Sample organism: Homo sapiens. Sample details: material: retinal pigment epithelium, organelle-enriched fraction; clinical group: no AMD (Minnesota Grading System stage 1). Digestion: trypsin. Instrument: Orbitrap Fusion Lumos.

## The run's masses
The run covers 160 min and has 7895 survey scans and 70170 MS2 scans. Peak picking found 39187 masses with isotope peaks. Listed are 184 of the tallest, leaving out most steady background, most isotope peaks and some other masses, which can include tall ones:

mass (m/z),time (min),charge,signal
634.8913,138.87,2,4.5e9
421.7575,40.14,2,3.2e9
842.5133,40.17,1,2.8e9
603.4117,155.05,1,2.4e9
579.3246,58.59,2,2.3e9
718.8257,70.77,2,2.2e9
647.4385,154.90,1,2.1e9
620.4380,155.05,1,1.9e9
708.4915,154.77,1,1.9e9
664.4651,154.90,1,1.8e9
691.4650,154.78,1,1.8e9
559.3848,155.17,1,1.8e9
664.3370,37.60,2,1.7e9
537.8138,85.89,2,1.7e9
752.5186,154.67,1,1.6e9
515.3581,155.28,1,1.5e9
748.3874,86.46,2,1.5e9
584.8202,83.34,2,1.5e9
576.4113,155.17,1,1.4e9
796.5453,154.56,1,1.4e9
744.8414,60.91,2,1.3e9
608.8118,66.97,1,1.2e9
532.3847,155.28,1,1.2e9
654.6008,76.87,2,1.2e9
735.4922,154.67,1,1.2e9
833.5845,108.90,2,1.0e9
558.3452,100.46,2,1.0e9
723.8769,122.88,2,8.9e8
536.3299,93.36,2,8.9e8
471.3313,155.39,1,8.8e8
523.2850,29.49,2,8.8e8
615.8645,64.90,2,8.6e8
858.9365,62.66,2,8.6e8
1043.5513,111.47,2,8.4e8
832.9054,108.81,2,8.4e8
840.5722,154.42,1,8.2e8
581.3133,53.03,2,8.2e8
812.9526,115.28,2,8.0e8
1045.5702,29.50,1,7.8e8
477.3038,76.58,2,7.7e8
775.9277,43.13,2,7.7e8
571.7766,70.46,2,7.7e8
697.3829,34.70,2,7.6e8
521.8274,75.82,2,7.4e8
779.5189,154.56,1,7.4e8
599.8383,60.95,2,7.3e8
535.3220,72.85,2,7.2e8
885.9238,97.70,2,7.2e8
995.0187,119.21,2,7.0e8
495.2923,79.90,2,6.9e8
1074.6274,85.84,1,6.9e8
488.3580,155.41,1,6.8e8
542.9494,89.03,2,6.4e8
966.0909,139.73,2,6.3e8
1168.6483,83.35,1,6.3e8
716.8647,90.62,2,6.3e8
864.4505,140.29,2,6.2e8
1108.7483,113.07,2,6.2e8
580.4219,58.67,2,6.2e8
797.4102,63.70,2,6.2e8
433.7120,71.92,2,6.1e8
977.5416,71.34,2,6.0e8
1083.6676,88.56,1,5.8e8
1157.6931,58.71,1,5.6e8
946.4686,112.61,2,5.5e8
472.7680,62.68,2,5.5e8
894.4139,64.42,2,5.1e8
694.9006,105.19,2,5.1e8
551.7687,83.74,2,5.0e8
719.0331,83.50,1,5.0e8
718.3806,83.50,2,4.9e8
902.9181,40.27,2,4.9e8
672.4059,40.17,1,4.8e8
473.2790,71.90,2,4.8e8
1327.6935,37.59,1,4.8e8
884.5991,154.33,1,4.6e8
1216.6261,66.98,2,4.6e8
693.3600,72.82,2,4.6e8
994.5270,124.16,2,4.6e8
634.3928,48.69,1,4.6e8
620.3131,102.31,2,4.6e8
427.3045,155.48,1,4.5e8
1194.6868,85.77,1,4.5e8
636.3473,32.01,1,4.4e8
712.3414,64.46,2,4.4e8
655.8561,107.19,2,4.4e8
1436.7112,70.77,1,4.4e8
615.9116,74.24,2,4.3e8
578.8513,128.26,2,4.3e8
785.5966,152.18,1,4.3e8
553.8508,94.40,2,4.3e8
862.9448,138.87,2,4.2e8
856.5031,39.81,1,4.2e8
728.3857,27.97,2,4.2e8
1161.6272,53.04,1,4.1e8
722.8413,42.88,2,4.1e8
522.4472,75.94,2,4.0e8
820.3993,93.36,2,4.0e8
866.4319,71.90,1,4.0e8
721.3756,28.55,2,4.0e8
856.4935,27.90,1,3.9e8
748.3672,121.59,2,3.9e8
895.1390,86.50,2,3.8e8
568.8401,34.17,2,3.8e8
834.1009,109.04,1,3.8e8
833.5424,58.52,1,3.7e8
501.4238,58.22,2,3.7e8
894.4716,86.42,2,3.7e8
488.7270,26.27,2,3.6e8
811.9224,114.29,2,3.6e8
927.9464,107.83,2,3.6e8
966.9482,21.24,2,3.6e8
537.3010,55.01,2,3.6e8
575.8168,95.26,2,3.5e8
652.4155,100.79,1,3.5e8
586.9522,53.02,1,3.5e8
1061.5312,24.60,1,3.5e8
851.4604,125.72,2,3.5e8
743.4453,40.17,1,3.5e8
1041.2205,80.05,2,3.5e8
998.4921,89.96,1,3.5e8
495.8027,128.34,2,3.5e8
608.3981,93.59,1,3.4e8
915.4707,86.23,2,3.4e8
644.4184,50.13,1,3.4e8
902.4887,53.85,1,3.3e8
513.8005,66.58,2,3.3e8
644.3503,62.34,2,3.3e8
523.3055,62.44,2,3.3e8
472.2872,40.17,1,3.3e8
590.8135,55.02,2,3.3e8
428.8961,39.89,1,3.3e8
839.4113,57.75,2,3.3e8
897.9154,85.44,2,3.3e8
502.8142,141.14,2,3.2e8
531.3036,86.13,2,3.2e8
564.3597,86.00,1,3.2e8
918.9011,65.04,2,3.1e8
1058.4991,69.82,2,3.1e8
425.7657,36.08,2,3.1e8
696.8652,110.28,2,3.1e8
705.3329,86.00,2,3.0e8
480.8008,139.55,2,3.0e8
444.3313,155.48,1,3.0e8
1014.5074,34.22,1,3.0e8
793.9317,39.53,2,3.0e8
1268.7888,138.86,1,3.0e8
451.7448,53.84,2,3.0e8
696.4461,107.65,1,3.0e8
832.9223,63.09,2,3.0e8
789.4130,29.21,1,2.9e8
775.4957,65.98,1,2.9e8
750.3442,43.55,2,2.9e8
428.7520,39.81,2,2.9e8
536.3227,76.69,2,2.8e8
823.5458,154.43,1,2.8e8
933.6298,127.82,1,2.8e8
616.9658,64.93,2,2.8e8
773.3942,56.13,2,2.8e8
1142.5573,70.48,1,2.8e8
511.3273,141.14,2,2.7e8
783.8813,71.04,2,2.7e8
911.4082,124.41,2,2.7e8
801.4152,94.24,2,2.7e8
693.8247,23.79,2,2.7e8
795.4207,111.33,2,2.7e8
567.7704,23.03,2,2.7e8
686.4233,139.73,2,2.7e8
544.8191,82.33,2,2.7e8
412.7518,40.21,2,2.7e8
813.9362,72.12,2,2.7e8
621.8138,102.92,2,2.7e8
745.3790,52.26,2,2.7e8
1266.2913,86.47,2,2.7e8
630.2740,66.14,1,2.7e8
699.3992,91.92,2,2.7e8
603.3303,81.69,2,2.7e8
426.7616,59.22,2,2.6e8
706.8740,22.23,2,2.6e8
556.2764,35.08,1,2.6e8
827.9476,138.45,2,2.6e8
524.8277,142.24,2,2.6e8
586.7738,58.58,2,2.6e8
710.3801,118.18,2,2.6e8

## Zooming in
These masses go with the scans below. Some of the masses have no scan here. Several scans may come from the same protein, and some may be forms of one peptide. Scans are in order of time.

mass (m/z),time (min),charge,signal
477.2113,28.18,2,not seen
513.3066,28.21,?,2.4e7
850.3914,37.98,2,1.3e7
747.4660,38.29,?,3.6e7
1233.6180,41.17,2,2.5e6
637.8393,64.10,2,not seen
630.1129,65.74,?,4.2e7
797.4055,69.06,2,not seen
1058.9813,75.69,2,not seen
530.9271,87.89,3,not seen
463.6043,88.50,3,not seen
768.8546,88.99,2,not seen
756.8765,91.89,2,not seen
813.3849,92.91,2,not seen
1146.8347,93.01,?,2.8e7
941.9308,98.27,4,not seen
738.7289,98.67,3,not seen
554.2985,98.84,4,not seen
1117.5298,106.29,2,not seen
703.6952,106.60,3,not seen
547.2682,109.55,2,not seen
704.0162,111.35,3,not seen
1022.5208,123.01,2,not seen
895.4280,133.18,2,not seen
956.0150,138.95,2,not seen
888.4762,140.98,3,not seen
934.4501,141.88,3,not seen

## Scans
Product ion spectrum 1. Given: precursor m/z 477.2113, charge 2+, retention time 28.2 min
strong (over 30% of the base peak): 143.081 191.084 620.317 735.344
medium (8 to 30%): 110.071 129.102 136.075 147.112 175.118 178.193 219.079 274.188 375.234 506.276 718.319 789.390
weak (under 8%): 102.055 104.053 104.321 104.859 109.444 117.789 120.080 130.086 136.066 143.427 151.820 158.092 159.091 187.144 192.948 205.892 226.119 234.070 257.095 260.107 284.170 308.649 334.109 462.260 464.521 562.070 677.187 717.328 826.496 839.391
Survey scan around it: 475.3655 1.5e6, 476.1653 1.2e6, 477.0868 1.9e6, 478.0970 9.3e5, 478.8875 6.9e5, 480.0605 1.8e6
ID: SMDNMTVR, probability 99%
Interpreted peaks: 175.118 y(1); 274.188 y(2); 375.234 y(3); 506.276 y(4); 620.317 y(5); 735.344 y(6); 219.079 b(2); 334.109 b(3); 158.092 y(1)-17; 717.328 y(6)-18; 718.319 y(6)-17; 191.084 a(2); 104.053 imm. M

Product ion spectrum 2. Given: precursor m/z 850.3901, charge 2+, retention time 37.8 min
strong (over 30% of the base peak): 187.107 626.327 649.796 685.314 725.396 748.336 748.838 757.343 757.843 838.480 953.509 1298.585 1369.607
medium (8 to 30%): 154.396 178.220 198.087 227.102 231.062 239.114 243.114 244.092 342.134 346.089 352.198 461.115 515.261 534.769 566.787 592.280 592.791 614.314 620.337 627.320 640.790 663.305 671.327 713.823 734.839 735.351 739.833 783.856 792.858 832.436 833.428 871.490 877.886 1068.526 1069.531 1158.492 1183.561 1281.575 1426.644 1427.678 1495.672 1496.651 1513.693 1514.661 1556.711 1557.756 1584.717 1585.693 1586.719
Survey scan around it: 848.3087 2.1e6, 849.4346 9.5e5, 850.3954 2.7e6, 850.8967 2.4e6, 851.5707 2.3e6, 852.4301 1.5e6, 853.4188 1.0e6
ID: RKPEDVLDDDDAGSAP, probability 99%
Interpreted peaks: 187.107 y(2); 626.327 b(5); 725.396 b(6); 838.480 b(7); 953.509 b(8); 1068.526 b(9); 534.769 b(9)^2+; 1183.561 b(10); 592.280 b(10)^2+; 1298.585 b(11); 649.796 b(11)^2+; 1369.607 b(12); 685.314 b(12)^2+; 1426.644 b(13); 713.823 b(13)^2+; 1513.693 b(14); 757.343 b(14)^2+; 1584.717 b(15); 792.858 b(15)^2+; 1281.575 b(11)-17; 640.790 b(11)-18^2+; 1495.672 b(14)-18; 1496.651 b(14)-17; 748.336 b(14)-18^2+; 748.838 b(14)-17^2+; 783.856 b(15)-18^2+; 1556.711 a(15); 227.102 int PE; 231.062 int DD; 244.092 int DAG; 346.089 int DDD; 461.115 int DDDD; 757.843 b(14)^2+ iso1; 1069.531 b(9) iso1

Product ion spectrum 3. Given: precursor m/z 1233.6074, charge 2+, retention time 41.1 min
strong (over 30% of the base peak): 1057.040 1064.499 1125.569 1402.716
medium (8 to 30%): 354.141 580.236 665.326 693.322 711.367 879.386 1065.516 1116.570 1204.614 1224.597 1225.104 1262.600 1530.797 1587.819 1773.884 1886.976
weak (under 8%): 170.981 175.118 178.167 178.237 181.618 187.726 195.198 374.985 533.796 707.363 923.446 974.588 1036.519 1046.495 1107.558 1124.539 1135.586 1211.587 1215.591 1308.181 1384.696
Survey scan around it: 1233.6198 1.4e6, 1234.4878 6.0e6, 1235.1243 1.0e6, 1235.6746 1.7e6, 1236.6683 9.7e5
ID: TDHPEIGEGKPTPALSEASSSSIR, probability 99%
Interpreted peaks: 175.118 y(1); 707.363 y(7); 923.446 y(9); 1036.519 y(10); 1107.558 y(11); 1204.614 y(12); 1402.716 y(14); 1530.797 y(15); 1587.819 y(16); 1773.884 y(18); 1886.976 y(19); 1057.040 y(21)^2+; 1125.569 y(22)^2+; 354.141 b(3); 580.236 b(5); 693.322 b(6); 879.386 b(8); 1064.499 b(10); 1262.600 b(12); 1046.495 b(21)^2+; 1384.696 y(14)-18; 1116.570 y(22)-18^2+; 665.326 a(6); 1224.597 precursor-18^2+; 1225.104 precursor-17^2+

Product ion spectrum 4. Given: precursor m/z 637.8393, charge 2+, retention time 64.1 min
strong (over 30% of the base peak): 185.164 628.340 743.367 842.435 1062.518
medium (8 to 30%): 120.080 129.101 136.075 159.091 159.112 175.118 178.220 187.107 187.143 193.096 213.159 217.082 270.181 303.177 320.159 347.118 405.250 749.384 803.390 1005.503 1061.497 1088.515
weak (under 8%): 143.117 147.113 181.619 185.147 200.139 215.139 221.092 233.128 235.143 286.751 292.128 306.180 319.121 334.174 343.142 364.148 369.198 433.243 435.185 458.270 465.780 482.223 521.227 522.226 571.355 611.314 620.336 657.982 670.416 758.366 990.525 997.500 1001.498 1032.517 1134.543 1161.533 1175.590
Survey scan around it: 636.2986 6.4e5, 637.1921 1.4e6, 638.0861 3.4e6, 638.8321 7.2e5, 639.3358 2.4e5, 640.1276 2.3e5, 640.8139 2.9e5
ID: VLGYVDPVEAGR, probability 99%
Interpreted peaks: 175.118 y(1); 303.177 y(3); 628.340 y(6); 743.367 y(7); 842.435 y(8); 1005.503 y(9); 1062.518 y(10); 213.159 b(2); 270.181 b(3); 433.243 b(4); 611.314 y(6)-17; 185.164 a(2); 405.250 a(4); 193.096 int GY-28; 221.092 int GY; 320.159 int GYV; 334.174 int LGY; 435.185 int GYVD; 136.075 imm. Y

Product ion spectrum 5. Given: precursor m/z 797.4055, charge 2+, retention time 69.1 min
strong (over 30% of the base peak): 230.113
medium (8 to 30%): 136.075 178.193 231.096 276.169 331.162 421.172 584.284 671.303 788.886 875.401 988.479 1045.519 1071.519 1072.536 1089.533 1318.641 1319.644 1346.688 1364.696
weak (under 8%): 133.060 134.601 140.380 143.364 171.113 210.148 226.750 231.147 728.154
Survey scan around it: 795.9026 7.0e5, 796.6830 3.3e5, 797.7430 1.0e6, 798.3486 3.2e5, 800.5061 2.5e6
ID: not identified

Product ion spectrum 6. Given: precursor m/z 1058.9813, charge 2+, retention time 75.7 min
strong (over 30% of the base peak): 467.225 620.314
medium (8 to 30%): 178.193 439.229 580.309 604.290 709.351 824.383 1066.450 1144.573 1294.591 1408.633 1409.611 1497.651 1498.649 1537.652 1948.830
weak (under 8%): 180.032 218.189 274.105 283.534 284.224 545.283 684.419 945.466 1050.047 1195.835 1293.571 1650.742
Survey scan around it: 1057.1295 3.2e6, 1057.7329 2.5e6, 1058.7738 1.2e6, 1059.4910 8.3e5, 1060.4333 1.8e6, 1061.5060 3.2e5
ID: SELHIEN[Deamidated]LNMEADPGQYR, probability 80% or SELHIENLN[Deamidated]MEADPGQYR, probability 5%
Interpreted peaks under the best match: 620.314 y(5); 1537.652 y(13); 1650.742 y(14); 467.225 b(4); 580.309 b(5); 709.351 b(6); 824.383 b(7); 1497.651 b(13); 439.229 a(4); 1498.649 b(13) iso1

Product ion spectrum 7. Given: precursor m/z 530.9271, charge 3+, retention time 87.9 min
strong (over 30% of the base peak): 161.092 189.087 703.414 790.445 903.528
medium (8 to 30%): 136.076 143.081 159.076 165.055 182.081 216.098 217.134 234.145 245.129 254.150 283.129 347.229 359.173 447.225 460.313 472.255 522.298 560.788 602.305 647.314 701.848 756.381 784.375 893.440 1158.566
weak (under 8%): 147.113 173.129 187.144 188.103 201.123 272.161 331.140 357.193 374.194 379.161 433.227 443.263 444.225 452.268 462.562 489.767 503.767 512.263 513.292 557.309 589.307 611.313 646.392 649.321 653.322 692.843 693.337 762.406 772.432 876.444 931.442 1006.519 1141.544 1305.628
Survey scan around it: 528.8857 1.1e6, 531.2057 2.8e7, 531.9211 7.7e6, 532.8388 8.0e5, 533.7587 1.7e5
ID: TSPFNLFHHINTY, probability 99%
Interpreted peaks: 182.081 y(1); 283.129 y(2); 647.314 y(5); 784.375 y(6); 931.442 y(7); 1158.566 y(9); 1305.628 y(10); 653.322 y(10)^2+; 701.848 y(11)^2+; 189.087 b(2); 379.161 y(3)-18; 1141.544 y(9)-17; 692.843 y(11)-18^2+; 693.337 y(11)-17^2+; 161.092 a(2); 359.173 int PFN; 472.255 int PFNL; 512.263 int NLFH; 756.381 int PFNLFH; 136.076 imm. Y

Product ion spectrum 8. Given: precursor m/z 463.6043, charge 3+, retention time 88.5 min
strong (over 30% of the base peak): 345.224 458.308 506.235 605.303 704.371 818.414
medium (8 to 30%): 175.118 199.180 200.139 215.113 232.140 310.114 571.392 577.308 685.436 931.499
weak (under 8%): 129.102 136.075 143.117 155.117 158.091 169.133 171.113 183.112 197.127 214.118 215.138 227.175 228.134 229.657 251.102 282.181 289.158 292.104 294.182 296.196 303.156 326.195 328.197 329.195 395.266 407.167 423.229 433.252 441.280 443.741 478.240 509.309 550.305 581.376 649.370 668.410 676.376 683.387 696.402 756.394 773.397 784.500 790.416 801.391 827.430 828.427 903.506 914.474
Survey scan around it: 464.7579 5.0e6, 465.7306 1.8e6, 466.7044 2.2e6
ID: DGHPVVVNILIGR, probability 99%
Interpreted peaks: 175.118 y(1); 232.140 y(2); 345.224 y(3); 458.308 y(4); 229.657 y(4)^2+; 571.392 y(5); 685.436 y(6); 784.500 y(7); 310.114 b(3); 407.167 b(4); 506.235 b(5); 605.303 b(6); 303.156 b(6)^2+; 704.371 b(7); 818.414 b(8); 931.499 b(9); 158.091 y(1)-17; 215.113 y(2)-17; 328.197 y(3)-17; 441.280 y(4)-17; 668.410 y(6)-17; 292.104 b(3)-18; 801.391 b(8)-17; 914.474 b(9)-17; 478.240 a(5); 577.308 a(6); 676.376 a(7); 790.416 a(8); 903.506 a(9); 143.117 int IG-28; 169.133 int PV-28; 171.113 int IG; 197.127 int PV; 199.180 int IL-28; 200.139 int NI-28; 214.118 int VN; 227.175 int IL; 228.134 int NI; 296.196 int PVV; 395.266 int PVVV; 433.252 int HPVV; 509.309 int PVVVN

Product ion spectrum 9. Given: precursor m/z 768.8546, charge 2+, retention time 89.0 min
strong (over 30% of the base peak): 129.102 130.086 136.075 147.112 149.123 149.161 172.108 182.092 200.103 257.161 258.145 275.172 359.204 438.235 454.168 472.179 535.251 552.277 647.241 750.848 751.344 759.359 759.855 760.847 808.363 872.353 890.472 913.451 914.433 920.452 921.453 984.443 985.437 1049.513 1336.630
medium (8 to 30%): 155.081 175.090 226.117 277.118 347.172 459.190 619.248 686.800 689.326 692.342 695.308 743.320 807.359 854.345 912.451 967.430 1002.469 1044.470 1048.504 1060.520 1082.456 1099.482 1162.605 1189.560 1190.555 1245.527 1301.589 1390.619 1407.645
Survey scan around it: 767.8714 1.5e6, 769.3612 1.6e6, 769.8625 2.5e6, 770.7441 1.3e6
ID: QAFEFPQINYQK with an aluminium ion in place of three protons (+23.958 Da) (unlocalised), probability 90%
Interpreted peaks: 147.112 y(1); 275.172 y(2); 438.235 y(3); 552.277 y(4); 890.472 y(7); 1190.555 y(9); 200.103 b(2); 347.172 b(3); 647.241 b(5); 872.353 b(7); 985.437 b(8); 1099.482 b(9); 1390.619 b(11); 129.102 y(1)-18; 130.086 y(1)-17; 257.161 y(2)-18; 258.145 y(2)-17; 535.251 y(4)-17; 182.092 b(2)-18; 854.345 b(7)-18; 967.430 b(8)-18; 1082.456 b(9)-17; 1245.527 b(10)-17; 172.108 a(2); 619.248 a(5); 759.855 precursor-18^2+; 226.117 int PQ; 136.075 imm. Y

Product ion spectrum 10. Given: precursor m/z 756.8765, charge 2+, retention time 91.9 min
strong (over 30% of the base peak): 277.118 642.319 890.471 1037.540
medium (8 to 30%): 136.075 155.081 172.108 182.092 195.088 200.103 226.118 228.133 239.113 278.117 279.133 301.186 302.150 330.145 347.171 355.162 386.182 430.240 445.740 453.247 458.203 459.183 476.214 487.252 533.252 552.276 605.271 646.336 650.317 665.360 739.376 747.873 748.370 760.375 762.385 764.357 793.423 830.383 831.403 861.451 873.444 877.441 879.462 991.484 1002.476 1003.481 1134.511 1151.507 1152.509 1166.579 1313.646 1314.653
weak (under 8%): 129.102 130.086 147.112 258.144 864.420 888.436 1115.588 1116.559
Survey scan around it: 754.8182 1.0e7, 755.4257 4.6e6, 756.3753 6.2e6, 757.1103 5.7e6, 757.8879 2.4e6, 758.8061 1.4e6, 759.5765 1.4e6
Against scan 9, this peptide measures about 23.96 Da lighter. Recurring here: scan 9's b(2), b(3), y(1), y(4) and y(7). Shifted by that mass: scan 9's y(9) to 1166.579.
ID: QAFEFPQINYQK, probability 99%
Interpreted peaks: 147.112 y(1); 552.276 y(4); 665.360 y(5); 793.423 y(6); 890.471 y(7); 445.740 y(7)^2+; 1037.540 y(8); 1166.579 y(9); 1313.646 y(10); 200.103 b(2); 347.171 b(3); 476.214 b(4); 129.102 y(1)-18; 130.086 y(1)-17; 258.144 y(2)-17; 873.444 y(7)-17; 182.092 b(2)-18; 330.145 b(3)-17; 458.203 b(4)-18; 459.183 b(4)-17; 605.271 b(5)-18; 830.383 b(7)-18; 172.108 a(2); 747.873 precursor-18^2+; 748.370 precursor-17^2+; 226.118 int PQ; 228.133 int IN; 277.118 int FE; 453.247 int PQIN; 136.075 imm. Y; 1314.653 y(10) iso1
Another precursor seems to contribute: THFFLNAGNLC[Carbamidomethyl]NLNYGEGPK [z=3] - 239.113 b(2); 301.186 y(3); 386.182 b(3); 487.252 y(5); 533.252 b(4); 646.336 b(5); 650.317 y(6); 760.375 b(6); 764.357 y(7); 877.441 y(8); 888.436 b(8); 991.484 y(9); 1002.476 b(9); 1151.507 y(10)

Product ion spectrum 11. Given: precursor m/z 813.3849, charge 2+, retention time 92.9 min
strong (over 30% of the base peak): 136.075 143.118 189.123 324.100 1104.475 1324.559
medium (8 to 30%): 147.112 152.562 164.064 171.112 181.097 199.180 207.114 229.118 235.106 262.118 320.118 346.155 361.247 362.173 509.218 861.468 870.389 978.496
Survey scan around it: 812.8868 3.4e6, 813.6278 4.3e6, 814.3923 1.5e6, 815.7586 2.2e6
ID: YC[Carbamidomethyl]GKPYTYAYGLGL, probability 90%
Interpreted peaks: 189.123 y(2); 324.100 b(2); 509.218 b(4); 1104.475 b(9); 1324.559 b(11); 171.112 y(2)-18; 235.106 int YA; 346.155 int C[Carbamidomethyl]GK; 136.075 imm. Y

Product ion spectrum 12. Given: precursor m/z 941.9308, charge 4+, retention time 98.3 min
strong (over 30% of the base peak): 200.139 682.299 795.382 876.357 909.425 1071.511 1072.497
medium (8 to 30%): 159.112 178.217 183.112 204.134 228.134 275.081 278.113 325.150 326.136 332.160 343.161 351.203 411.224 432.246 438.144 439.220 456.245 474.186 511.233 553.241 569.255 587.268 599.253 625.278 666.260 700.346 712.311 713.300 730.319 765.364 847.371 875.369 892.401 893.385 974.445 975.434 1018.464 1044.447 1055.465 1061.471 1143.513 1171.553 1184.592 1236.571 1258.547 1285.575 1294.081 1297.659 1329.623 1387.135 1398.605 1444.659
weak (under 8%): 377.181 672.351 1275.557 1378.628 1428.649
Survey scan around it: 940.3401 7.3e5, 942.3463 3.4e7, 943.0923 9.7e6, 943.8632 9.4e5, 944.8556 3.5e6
ID: QVDLC[Carbamidomethyl]NYVSVN[Deamidated]GATAHPHIENDGTVYNIGNC[Carbamidomethyl]FGK, probability 85% or QVDLC[Carbamidomethyl]NYVSVNGATAHPHIEN[Deamidated]DGTVYNIGNC[Carbamidomethyl]FGK, probability 10%
Interpreted peaks under the best match: 204.134 y(2); 351.203 y(3); 511.233 y(4); 625.278 y(5); 682.299 y(6); 795.382 y(7); 909.425 y(8); 1072.497 y(9); 1171.553 y(10); 1329.623 y(12); 1444.659 y(13); 1236.571 y(23)^2+; 1294.081 y(24)^2+; 1387.135 y(26)^2+; 228.134 b(2); 343.161 b(3); 456.245 b(4); 730.319 b(6); 893.385 b(7); 1428.649 b(26)^2+; 892.401 y(8)-17; 1055.465 y(9)-17; 1285.575 y(24)-17^2+; 1378.628 y(26)-17^2+; 325.150 b(3)-18; 326.136 b(3)-17; 439.220 b(4)-17; 599.253 b(5)-17; 712.311 b(6)-18; 875.369 b(7)-18; 876.357 b(7)-17; 974.445 b(8)-18; 1061.471 b(9)-18; 1275.557 b(11)-18; 200.139 a(2); 275.081 int C[Carbamidomethyl]N; 278.113 int NY; 377.181 int NYV; 438.144 int C[Carbamidomethyl]NY

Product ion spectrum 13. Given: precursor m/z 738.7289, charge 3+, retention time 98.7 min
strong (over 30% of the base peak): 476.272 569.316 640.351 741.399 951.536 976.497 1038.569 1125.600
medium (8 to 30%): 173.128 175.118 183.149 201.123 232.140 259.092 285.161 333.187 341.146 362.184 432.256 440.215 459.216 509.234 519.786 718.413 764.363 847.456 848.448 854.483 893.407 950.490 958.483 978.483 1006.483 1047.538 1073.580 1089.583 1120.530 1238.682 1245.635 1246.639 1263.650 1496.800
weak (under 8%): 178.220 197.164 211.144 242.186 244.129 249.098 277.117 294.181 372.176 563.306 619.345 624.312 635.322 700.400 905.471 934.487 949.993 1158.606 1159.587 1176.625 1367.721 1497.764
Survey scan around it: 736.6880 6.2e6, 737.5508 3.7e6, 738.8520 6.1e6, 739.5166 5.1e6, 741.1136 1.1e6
ID: KLFETVEELSSPLTAHVTGR, probability 99%
Interpreted peaks: 175.118 y(1); 232.140 y(2); 333.187 y(3); 432.256 y(4); 569.316 y(5); 285.161 y(5)^2+; 640.351 y(6); 741.399 y(7); 854.483 y(8); 951.536 y(9); 476.272 y(9)^2+; 1038.569 y(10); 519.786 y(10)^2+; 1125.600 y(11); 563.306 y(11)^2+; 1238.682 y(12); 1367.721 y(13); 242.186 b(2); 619.345 b(5); 718.413 b(6); 847.456 b(7); 976.497 b(8); 1089.583 b(9); 1263.650 b(11); 978.483 y(18)-17^2+; 700.400 b(6)-18; 958.483 b(8)-18; 1158.606 b(10)-18; 1159.587 b(10)-17; 1245.635 b(11)-18; 173.128 int TV-28; 183.149 int PL-28; 201.123 int TV; 211.144 int PL; 259.092 int EE; 277.117 int FE; 372.176 int EEL; 1246.639 b(11)-18 iso1

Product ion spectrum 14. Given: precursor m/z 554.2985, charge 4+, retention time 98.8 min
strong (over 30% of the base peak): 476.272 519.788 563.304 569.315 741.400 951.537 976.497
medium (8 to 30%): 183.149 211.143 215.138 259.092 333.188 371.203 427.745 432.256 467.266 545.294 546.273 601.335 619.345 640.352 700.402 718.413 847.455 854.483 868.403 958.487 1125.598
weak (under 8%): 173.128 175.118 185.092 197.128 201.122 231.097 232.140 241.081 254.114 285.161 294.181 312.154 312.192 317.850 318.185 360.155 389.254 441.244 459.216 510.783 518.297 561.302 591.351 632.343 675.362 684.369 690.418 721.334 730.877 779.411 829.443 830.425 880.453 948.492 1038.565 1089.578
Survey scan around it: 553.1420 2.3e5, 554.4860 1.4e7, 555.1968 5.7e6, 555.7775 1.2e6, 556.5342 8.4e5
The same neutral mass as scan 13, at another charge and at about the same time. The peaks in common include that scan's y(7), y(8), y(9), y(9)^2+, y(10), y(10)^2+, y(11) and y(11)^2+.
ID: KLFETVEELSSPLTAHVTGR, probability 99%
Interpreted peaks: 175.118 y(1); 232.140 y(2); 333.188 y(3); 432.256 y(4); 569.315 y(5); 285.161 y(5)^2+; 640.352 y(6); 741.400 y(7); 371.203 y(7)^2+; 854.483 y(8); 427.745 y(8)^2+; 951.537 y(9); 476.272 y(9)^2+; 317.850 y(9)^3+; 1038.565 y(10); 519.788 y(10)^2+; 1125.598 y(11); 563.304 y(11)^2+; 684.369 y(13)^2+; 389.254 b(3); 518.297 b(4); 619.345 b(5); 718.413 b(6); 847.455 b(7); 976.497 b(8); 1089.578 b(9); 545.294 b(9)^2+; 467.266 y(9)-18^2+; 510.783 y(10)-18^2+; 675.362 y(13)-18^2+; 601.335 b(5)-18; 700.402 b(6)-18; 829.443 b(7)-18; 830.425 b(7)-17; 958.487 b(8)-18; 779.411 b(14)-17^2+; 591.351 a(5); 690.418 a(6); 173.128 int TV-28; 183.149 int PL-28; 185.092 int SP; 197.128 int LT-18; 201.122 int TV; 211.143 int PL; 215.138 int LT; 231.097 int ET; 241.081 int EE-18; 259.092 int EE; 294.181 int PLT-18; 312.192 int PLT; 318.185 y(9)^3+ iso1

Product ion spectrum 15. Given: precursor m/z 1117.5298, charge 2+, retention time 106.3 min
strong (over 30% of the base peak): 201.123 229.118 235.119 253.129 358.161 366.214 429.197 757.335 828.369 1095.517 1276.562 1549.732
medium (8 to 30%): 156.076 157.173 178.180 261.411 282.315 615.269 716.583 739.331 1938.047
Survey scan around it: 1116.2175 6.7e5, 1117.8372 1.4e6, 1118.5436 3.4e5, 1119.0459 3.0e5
ID: DLEAADAAALQAGNGEEEILPH, probability 90%
Interpreted peaks: 156.076 y(1); 253.129 y(2); 366.214 y(3); 229.118 b(2); 358.161 b(3); 429.197 b(4); 615.269 b(6); 757.335 b(8); 828.369 b(9); 235.119 y(2)-18; 739.331 b(8)-18; 201.123 a(2)

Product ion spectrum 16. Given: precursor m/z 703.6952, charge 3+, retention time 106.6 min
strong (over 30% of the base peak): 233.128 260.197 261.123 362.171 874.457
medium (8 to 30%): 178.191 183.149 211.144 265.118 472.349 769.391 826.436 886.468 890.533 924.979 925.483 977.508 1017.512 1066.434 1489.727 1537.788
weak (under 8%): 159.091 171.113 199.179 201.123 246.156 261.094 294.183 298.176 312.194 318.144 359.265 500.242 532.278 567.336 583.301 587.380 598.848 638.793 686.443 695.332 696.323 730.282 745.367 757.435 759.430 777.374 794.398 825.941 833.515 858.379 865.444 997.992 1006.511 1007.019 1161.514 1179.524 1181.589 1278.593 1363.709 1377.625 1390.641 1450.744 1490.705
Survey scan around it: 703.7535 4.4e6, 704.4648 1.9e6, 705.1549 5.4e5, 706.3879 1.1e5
ID: PYTPISSDDDKGFVDLVIK, probability 99%
Interpreted peaks: 260.197 y(2); 359.265 y(3); 472.349 y(4); 587.380 y(5); 686.443 y(6); 833.515 y(7); 890.533 y(8); 567.336 y(10)^2+; 1363.709 y(12); 1450.744 y(13); 1537.788 y(14); 769.391 y(14)^2+; 825.941 y(15)^2+; 874.457 y(16)^2+; 924.979 y(17)^2+; 1006.511 y(18)^2+; 261.123 b(2); 362.171 b(3); 638.793 b(12)^2+; 865.444 y(16)-18^2+; 997.992 y(18)-17^2+; 233.128 a(2); 183.149 int PI-28; 201.123 int IS; 211.144 int PI; 265.118 int YT; 294.183 int TPI-18; 298.176 int PIS; 312.194 int TPI; 826.436 y(15)^2+ iso1; 925.483 y(17)^2+ iso1; 1007.019 y(18)^2+ iso1

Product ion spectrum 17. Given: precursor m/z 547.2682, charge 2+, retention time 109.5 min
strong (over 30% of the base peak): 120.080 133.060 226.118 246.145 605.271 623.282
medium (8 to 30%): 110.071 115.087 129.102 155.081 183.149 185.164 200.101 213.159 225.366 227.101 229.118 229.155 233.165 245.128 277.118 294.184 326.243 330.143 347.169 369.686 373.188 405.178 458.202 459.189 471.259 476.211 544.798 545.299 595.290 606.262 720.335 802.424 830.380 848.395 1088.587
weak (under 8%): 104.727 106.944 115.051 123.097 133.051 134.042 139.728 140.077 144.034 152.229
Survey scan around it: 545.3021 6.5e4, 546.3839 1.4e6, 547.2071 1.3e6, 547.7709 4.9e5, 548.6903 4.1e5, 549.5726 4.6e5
Compared with scan 10, this peptide measures about 419.22 Da lighter. The peaks in common include scan 10's b(2), b(3) and b(4). Moved by the same mass: scan 10's y(4) to 133.060 (y(1) here), y(5) to 246.145 (y(2) here), y(7) to 471.259 (y(4) here).
ID: QAFEFPQIN, probability 99%
Interpreted peaks: 133.060 y(1); 246.145 y(2); 471.259 y(4); 200.101 b(2); 347.169 b(3); 476.211 b(4); 623.282 b(5); 720.335 b(6); 848.395 b(7); 115.051 y(1)-18; 229.118 y(2)-17; 330.143 b(3)-17; 458.202 b(4)-18; 459.189 b(4)-17; 605.271 b(5)-18; 606.262 b(5)-17; 830.380 b(7)-18; 595.290 a(5); 226.118 int PQ; 245.128 int FP; 277.118 int FE; 373.188 int FPQ; 120.080 imm. F

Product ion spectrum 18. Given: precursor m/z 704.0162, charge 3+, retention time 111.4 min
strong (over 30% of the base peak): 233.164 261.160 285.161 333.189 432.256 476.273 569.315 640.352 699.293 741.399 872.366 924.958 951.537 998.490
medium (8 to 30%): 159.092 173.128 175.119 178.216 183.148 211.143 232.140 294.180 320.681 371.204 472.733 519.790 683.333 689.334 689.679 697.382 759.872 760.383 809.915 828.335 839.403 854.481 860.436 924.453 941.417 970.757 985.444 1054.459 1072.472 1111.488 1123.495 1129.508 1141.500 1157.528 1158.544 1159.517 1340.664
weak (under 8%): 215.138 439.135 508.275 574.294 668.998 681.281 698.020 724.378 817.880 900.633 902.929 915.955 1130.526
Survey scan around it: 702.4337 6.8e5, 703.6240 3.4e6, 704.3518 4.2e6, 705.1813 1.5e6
Compared with scan 13, the neutral mass is about 104.14 Da lighter. The peaks in common include scan 13's y(5), y(5)^2+, y(6), y(7), y(8), y(9), y(9)^2+ and y(10)^2+. Shifted by that mass: scan 13's b(8) to 872.366 (b(7) here), b(9) to 985.444 (b(8) here), b(11) to 1159.517 (b(10) here).
ID: LFETVEELSSPLTAHVTGR with an aluminium ion in place of three protons (+23.958 Da) (unlocalised), probability 90%
Interpreted peaks: 175.119 y(1); 232.140 y(2); 333.189 y(3); 432.256 y(4); 569.315 y(5); 285.161 y(5)^2+; 640.352 y(6); 320.681 y(6)^2+; 741.399 y(7); 371.204 y(7)^2+; 854.481 y(8); 951.537 y(9); 476.273 y(9)^2+; 519.790 y(10)^2+; 261.160 b(2); 872.366 b(7); 985.444 b(8); 1072.472 b(9); 1159.517 b(10); 724.378 y(7)-17; 1054.459 b(9)-18; 1141.500 b(10)-18; 233.164 a(2); 698.020 precursor-18^3+; 183.148 int PL-28; 211.143 int PL; 215.138 int LT

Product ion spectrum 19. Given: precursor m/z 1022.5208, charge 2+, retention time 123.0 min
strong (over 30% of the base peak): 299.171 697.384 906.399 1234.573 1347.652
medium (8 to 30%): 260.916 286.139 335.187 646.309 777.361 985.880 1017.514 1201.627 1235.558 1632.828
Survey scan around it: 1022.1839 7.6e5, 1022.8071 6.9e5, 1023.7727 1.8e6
ID: IGQIDGLISQLEMDQQAGK, probability 90%
Interpreted peaks: 646.309 y(6); 777.361 y(7); 906.399 y(8); 1234.573 y(11); 1347.652 y(12); 299.171 b(3); 697.384 b(7); 286.139 int IDG

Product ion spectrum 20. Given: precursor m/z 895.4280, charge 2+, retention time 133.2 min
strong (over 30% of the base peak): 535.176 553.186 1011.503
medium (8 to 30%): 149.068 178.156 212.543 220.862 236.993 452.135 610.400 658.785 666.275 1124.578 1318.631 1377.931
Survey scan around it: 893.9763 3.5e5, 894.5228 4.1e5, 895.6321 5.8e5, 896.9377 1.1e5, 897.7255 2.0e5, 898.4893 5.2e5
ID: C[Carbamidomethyl]HGN[Ammonia-loss]TLLPQFLGMYR, probability 35% or another sequence or form, probability 65%
Interpreted peaks: 1011.503 y(8); 1124.578 y(9); 452.135 b(4); 553.186 b(5); 666.275 b(6); 535.176 b(5)-18

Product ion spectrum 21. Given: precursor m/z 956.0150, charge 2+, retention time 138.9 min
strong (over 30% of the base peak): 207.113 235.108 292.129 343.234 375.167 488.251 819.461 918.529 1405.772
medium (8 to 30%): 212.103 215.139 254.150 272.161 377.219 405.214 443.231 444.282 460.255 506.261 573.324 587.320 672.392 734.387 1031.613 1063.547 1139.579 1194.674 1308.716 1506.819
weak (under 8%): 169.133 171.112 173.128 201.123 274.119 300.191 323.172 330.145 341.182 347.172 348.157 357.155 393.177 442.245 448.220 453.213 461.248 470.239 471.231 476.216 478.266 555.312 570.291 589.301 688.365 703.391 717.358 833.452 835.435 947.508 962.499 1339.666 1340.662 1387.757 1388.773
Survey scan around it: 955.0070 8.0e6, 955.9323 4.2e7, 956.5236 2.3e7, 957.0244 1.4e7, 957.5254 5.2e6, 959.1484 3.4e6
ID: SFGLTPNYIVFVETPVK, probability 99%
Interpreted peaks: 343.234 y(3); 444.282 y(4); 573.324 y(5); 672.392 y(6); 819.461 y(7); 918.529 y(8); 1031.613 y(9); 1194.674 y(10); 1308.716 y(11); 1405.772 y(12); 703.391 y(12)^2+; 1506.819 y(13); 235.108 b(2); 292.129 b(3); 405.214 b(4); 506.261 b(5); 717.358 b(7); 555.312 y(5)-18; 1387.757 y(12)-18; 274.119 b(3)-18; 488.251 b(5)-18; 207.113 a(2); 377.219 a(4); 478.266 a(5); 947.508 precursor-17^2+; 171.112 int GL; 212.103 int PN; 215.139 int LT; 254.150 int GLT-18; 272.161 int GLT; 375.167 int PNY; 476.216 int TPNY; 587.320 int PNYIV; 734.387 int PNYIVF

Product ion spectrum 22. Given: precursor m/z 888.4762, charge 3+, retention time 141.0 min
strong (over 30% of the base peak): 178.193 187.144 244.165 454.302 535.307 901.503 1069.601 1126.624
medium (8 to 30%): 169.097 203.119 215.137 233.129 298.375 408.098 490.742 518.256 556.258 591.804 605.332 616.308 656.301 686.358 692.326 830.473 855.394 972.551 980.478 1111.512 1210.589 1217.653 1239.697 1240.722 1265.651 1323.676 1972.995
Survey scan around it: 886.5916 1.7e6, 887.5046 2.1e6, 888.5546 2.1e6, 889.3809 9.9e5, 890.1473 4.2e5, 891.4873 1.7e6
ID: TIPYSDKLFEMVLGPAAYNVPLPK, probability 90%
Interpreted peaks: 244.165 y(2); 454.302 y(4); 830.473 y(7); 901.503 y(8); 972.551 y(9); 1069.601 y(10); 535.307 y(10)^2+; 1126.624 y(11); 1239.697 y(12); 215.137 b(2); 187.144 a(2); 169.097 int PA; 616.308 int PAAYNV

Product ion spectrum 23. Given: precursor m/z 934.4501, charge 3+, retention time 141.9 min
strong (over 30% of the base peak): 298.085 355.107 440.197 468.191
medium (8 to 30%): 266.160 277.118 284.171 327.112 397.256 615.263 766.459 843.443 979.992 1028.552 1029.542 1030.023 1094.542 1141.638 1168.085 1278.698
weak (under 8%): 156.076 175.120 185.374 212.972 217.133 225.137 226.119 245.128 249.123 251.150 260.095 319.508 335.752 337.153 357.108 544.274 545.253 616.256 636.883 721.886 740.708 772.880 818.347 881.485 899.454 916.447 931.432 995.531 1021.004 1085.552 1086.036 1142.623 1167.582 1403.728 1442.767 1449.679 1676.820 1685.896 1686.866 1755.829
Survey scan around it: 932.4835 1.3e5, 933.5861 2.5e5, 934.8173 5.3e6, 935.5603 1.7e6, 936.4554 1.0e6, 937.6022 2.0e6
ID: C[Pyro-carbamidomethyl]GPGLFEVGSEPFYHLFDGQALLHK, probability 70% or another sequence or form, probability 30%
Interpreted peaks: 284.171 y(2); 397.256 y(3); 766.459 y(7); 881.485 y(8); 1028.552 y(9); 1141.638 y(10); 1278.698 y(11); 843.443 y(14)^2+; 979.992 y(17)^2+; 1167.582 y(20)^2+; 298.085 b(3); 355.107 b(4); 468.191 b(5); 615.263 b(6); 266.160 y(2)-18; 899.454 y(15)-17^2+; 1021.004 y(18)-17^2+; 327.112 a(4); 440.197 a(5); 217.133 int PF-28; 245.128 int PF; 249.123 int FE-28; 251.150 int HL; 277.118 int FE; 544.274 int PGLFE; 545.253 int PFYH; 1168.085 y(20)^2+ iso1

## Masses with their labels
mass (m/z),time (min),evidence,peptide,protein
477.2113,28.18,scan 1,SMDNMTVR,FDX1
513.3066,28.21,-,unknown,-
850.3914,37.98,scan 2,RKPEDVLDDDDAGSAP,BSG
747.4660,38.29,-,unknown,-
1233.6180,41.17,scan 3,TDHPEIGEGKPTPALSEASSSSIR,a variant or close relative of IMMT
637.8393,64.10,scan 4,VLGYVDPVEAGR,FICD
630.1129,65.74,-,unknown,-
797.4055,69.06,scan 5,unknown,-
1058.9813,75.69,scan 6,SELHIEN[Deamidated]LNMEADPGQYR (site uncertain),BSG
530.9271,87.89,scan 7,TSPFNLFHHINTY,RPE65
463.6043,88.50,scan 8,DGHPVVVNILIGR,ILVBL
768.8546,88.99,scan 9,"QAFEFPQINYQK, carrying an aluminium ion in place of three protons (+23.958 Da) at an undetermined site",RPE65
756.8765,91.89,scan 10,QAFEFPQINYQK,RPE65
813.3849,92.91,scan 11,YC[Carbamidomethyl]GKPYTYAYGLGL,RPE65
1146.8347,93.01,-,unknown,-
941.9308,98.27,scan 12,QVDLC[Carbamidomethyl]NYVSVN[Deamidated]GATAHPHIENDGTVYNIGNC[Carbamidomethyl]FGK (site uncertain),RPE65
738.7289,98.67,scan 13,KLFETVEELSSPLTAHVTGR,RPE65
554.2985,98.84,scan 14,KLFETVEELSSPLTAHVTGR,RPE65
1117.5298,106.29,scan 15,DLEAADAAALQAGNGEEEILPH,RDH10
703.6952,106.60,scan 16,PYTPISSDDDKGFVDLVIK,CYB5R3
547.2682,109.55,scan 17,QAFEFPQIN,RPE65
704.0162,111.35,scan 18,LFETVEELSSPLTAHVTGR + an aluminium ion in place of three protons (+23.958 Da) (site open),RPE65
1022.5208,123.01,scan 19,IGQIDGLISQLEMDQQAGK,LETM1
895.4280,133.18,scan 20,C[Carbamidomethyl]HGN[Ammonia-loss]TLLPQFLGMYR (only a guess),"PIP4K2C (or a close relative), if the peptide is right"
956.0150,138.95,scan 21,SFGLTPNYIVFVETPVK,RPE65
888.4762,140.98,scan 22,TIPYSDKLFEMVLGPAAYNVPLPK,IMMT
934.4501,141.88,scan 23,C[Pyro-carbamidomethyl]GPGLFEVGSEPFYHLFDGQALLHK (uncertain),"RPE65, if the peptide is right"

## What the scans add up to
- Scans 2 and 6: 2 peptides of Basigin (BSG, P35613). These scans cover residues 283-300 and 349-364 of its 385 residues.
- Scans 3 and 22: 2 peptides of MICOS complex subunit MIC60 (IMMT, Q16891) or of its close relatives.
- Scans 7, 9, 10, 11, 12, 13, 14, 17, 18 and 21: 8 peptides of Retinoid isomerohydrolase (RPE65, Q16518). These scans cover residues 14-33, 165-198, 242-258, 306-318 and 414-439 of its 533 residues. Scan 23 may belong here too.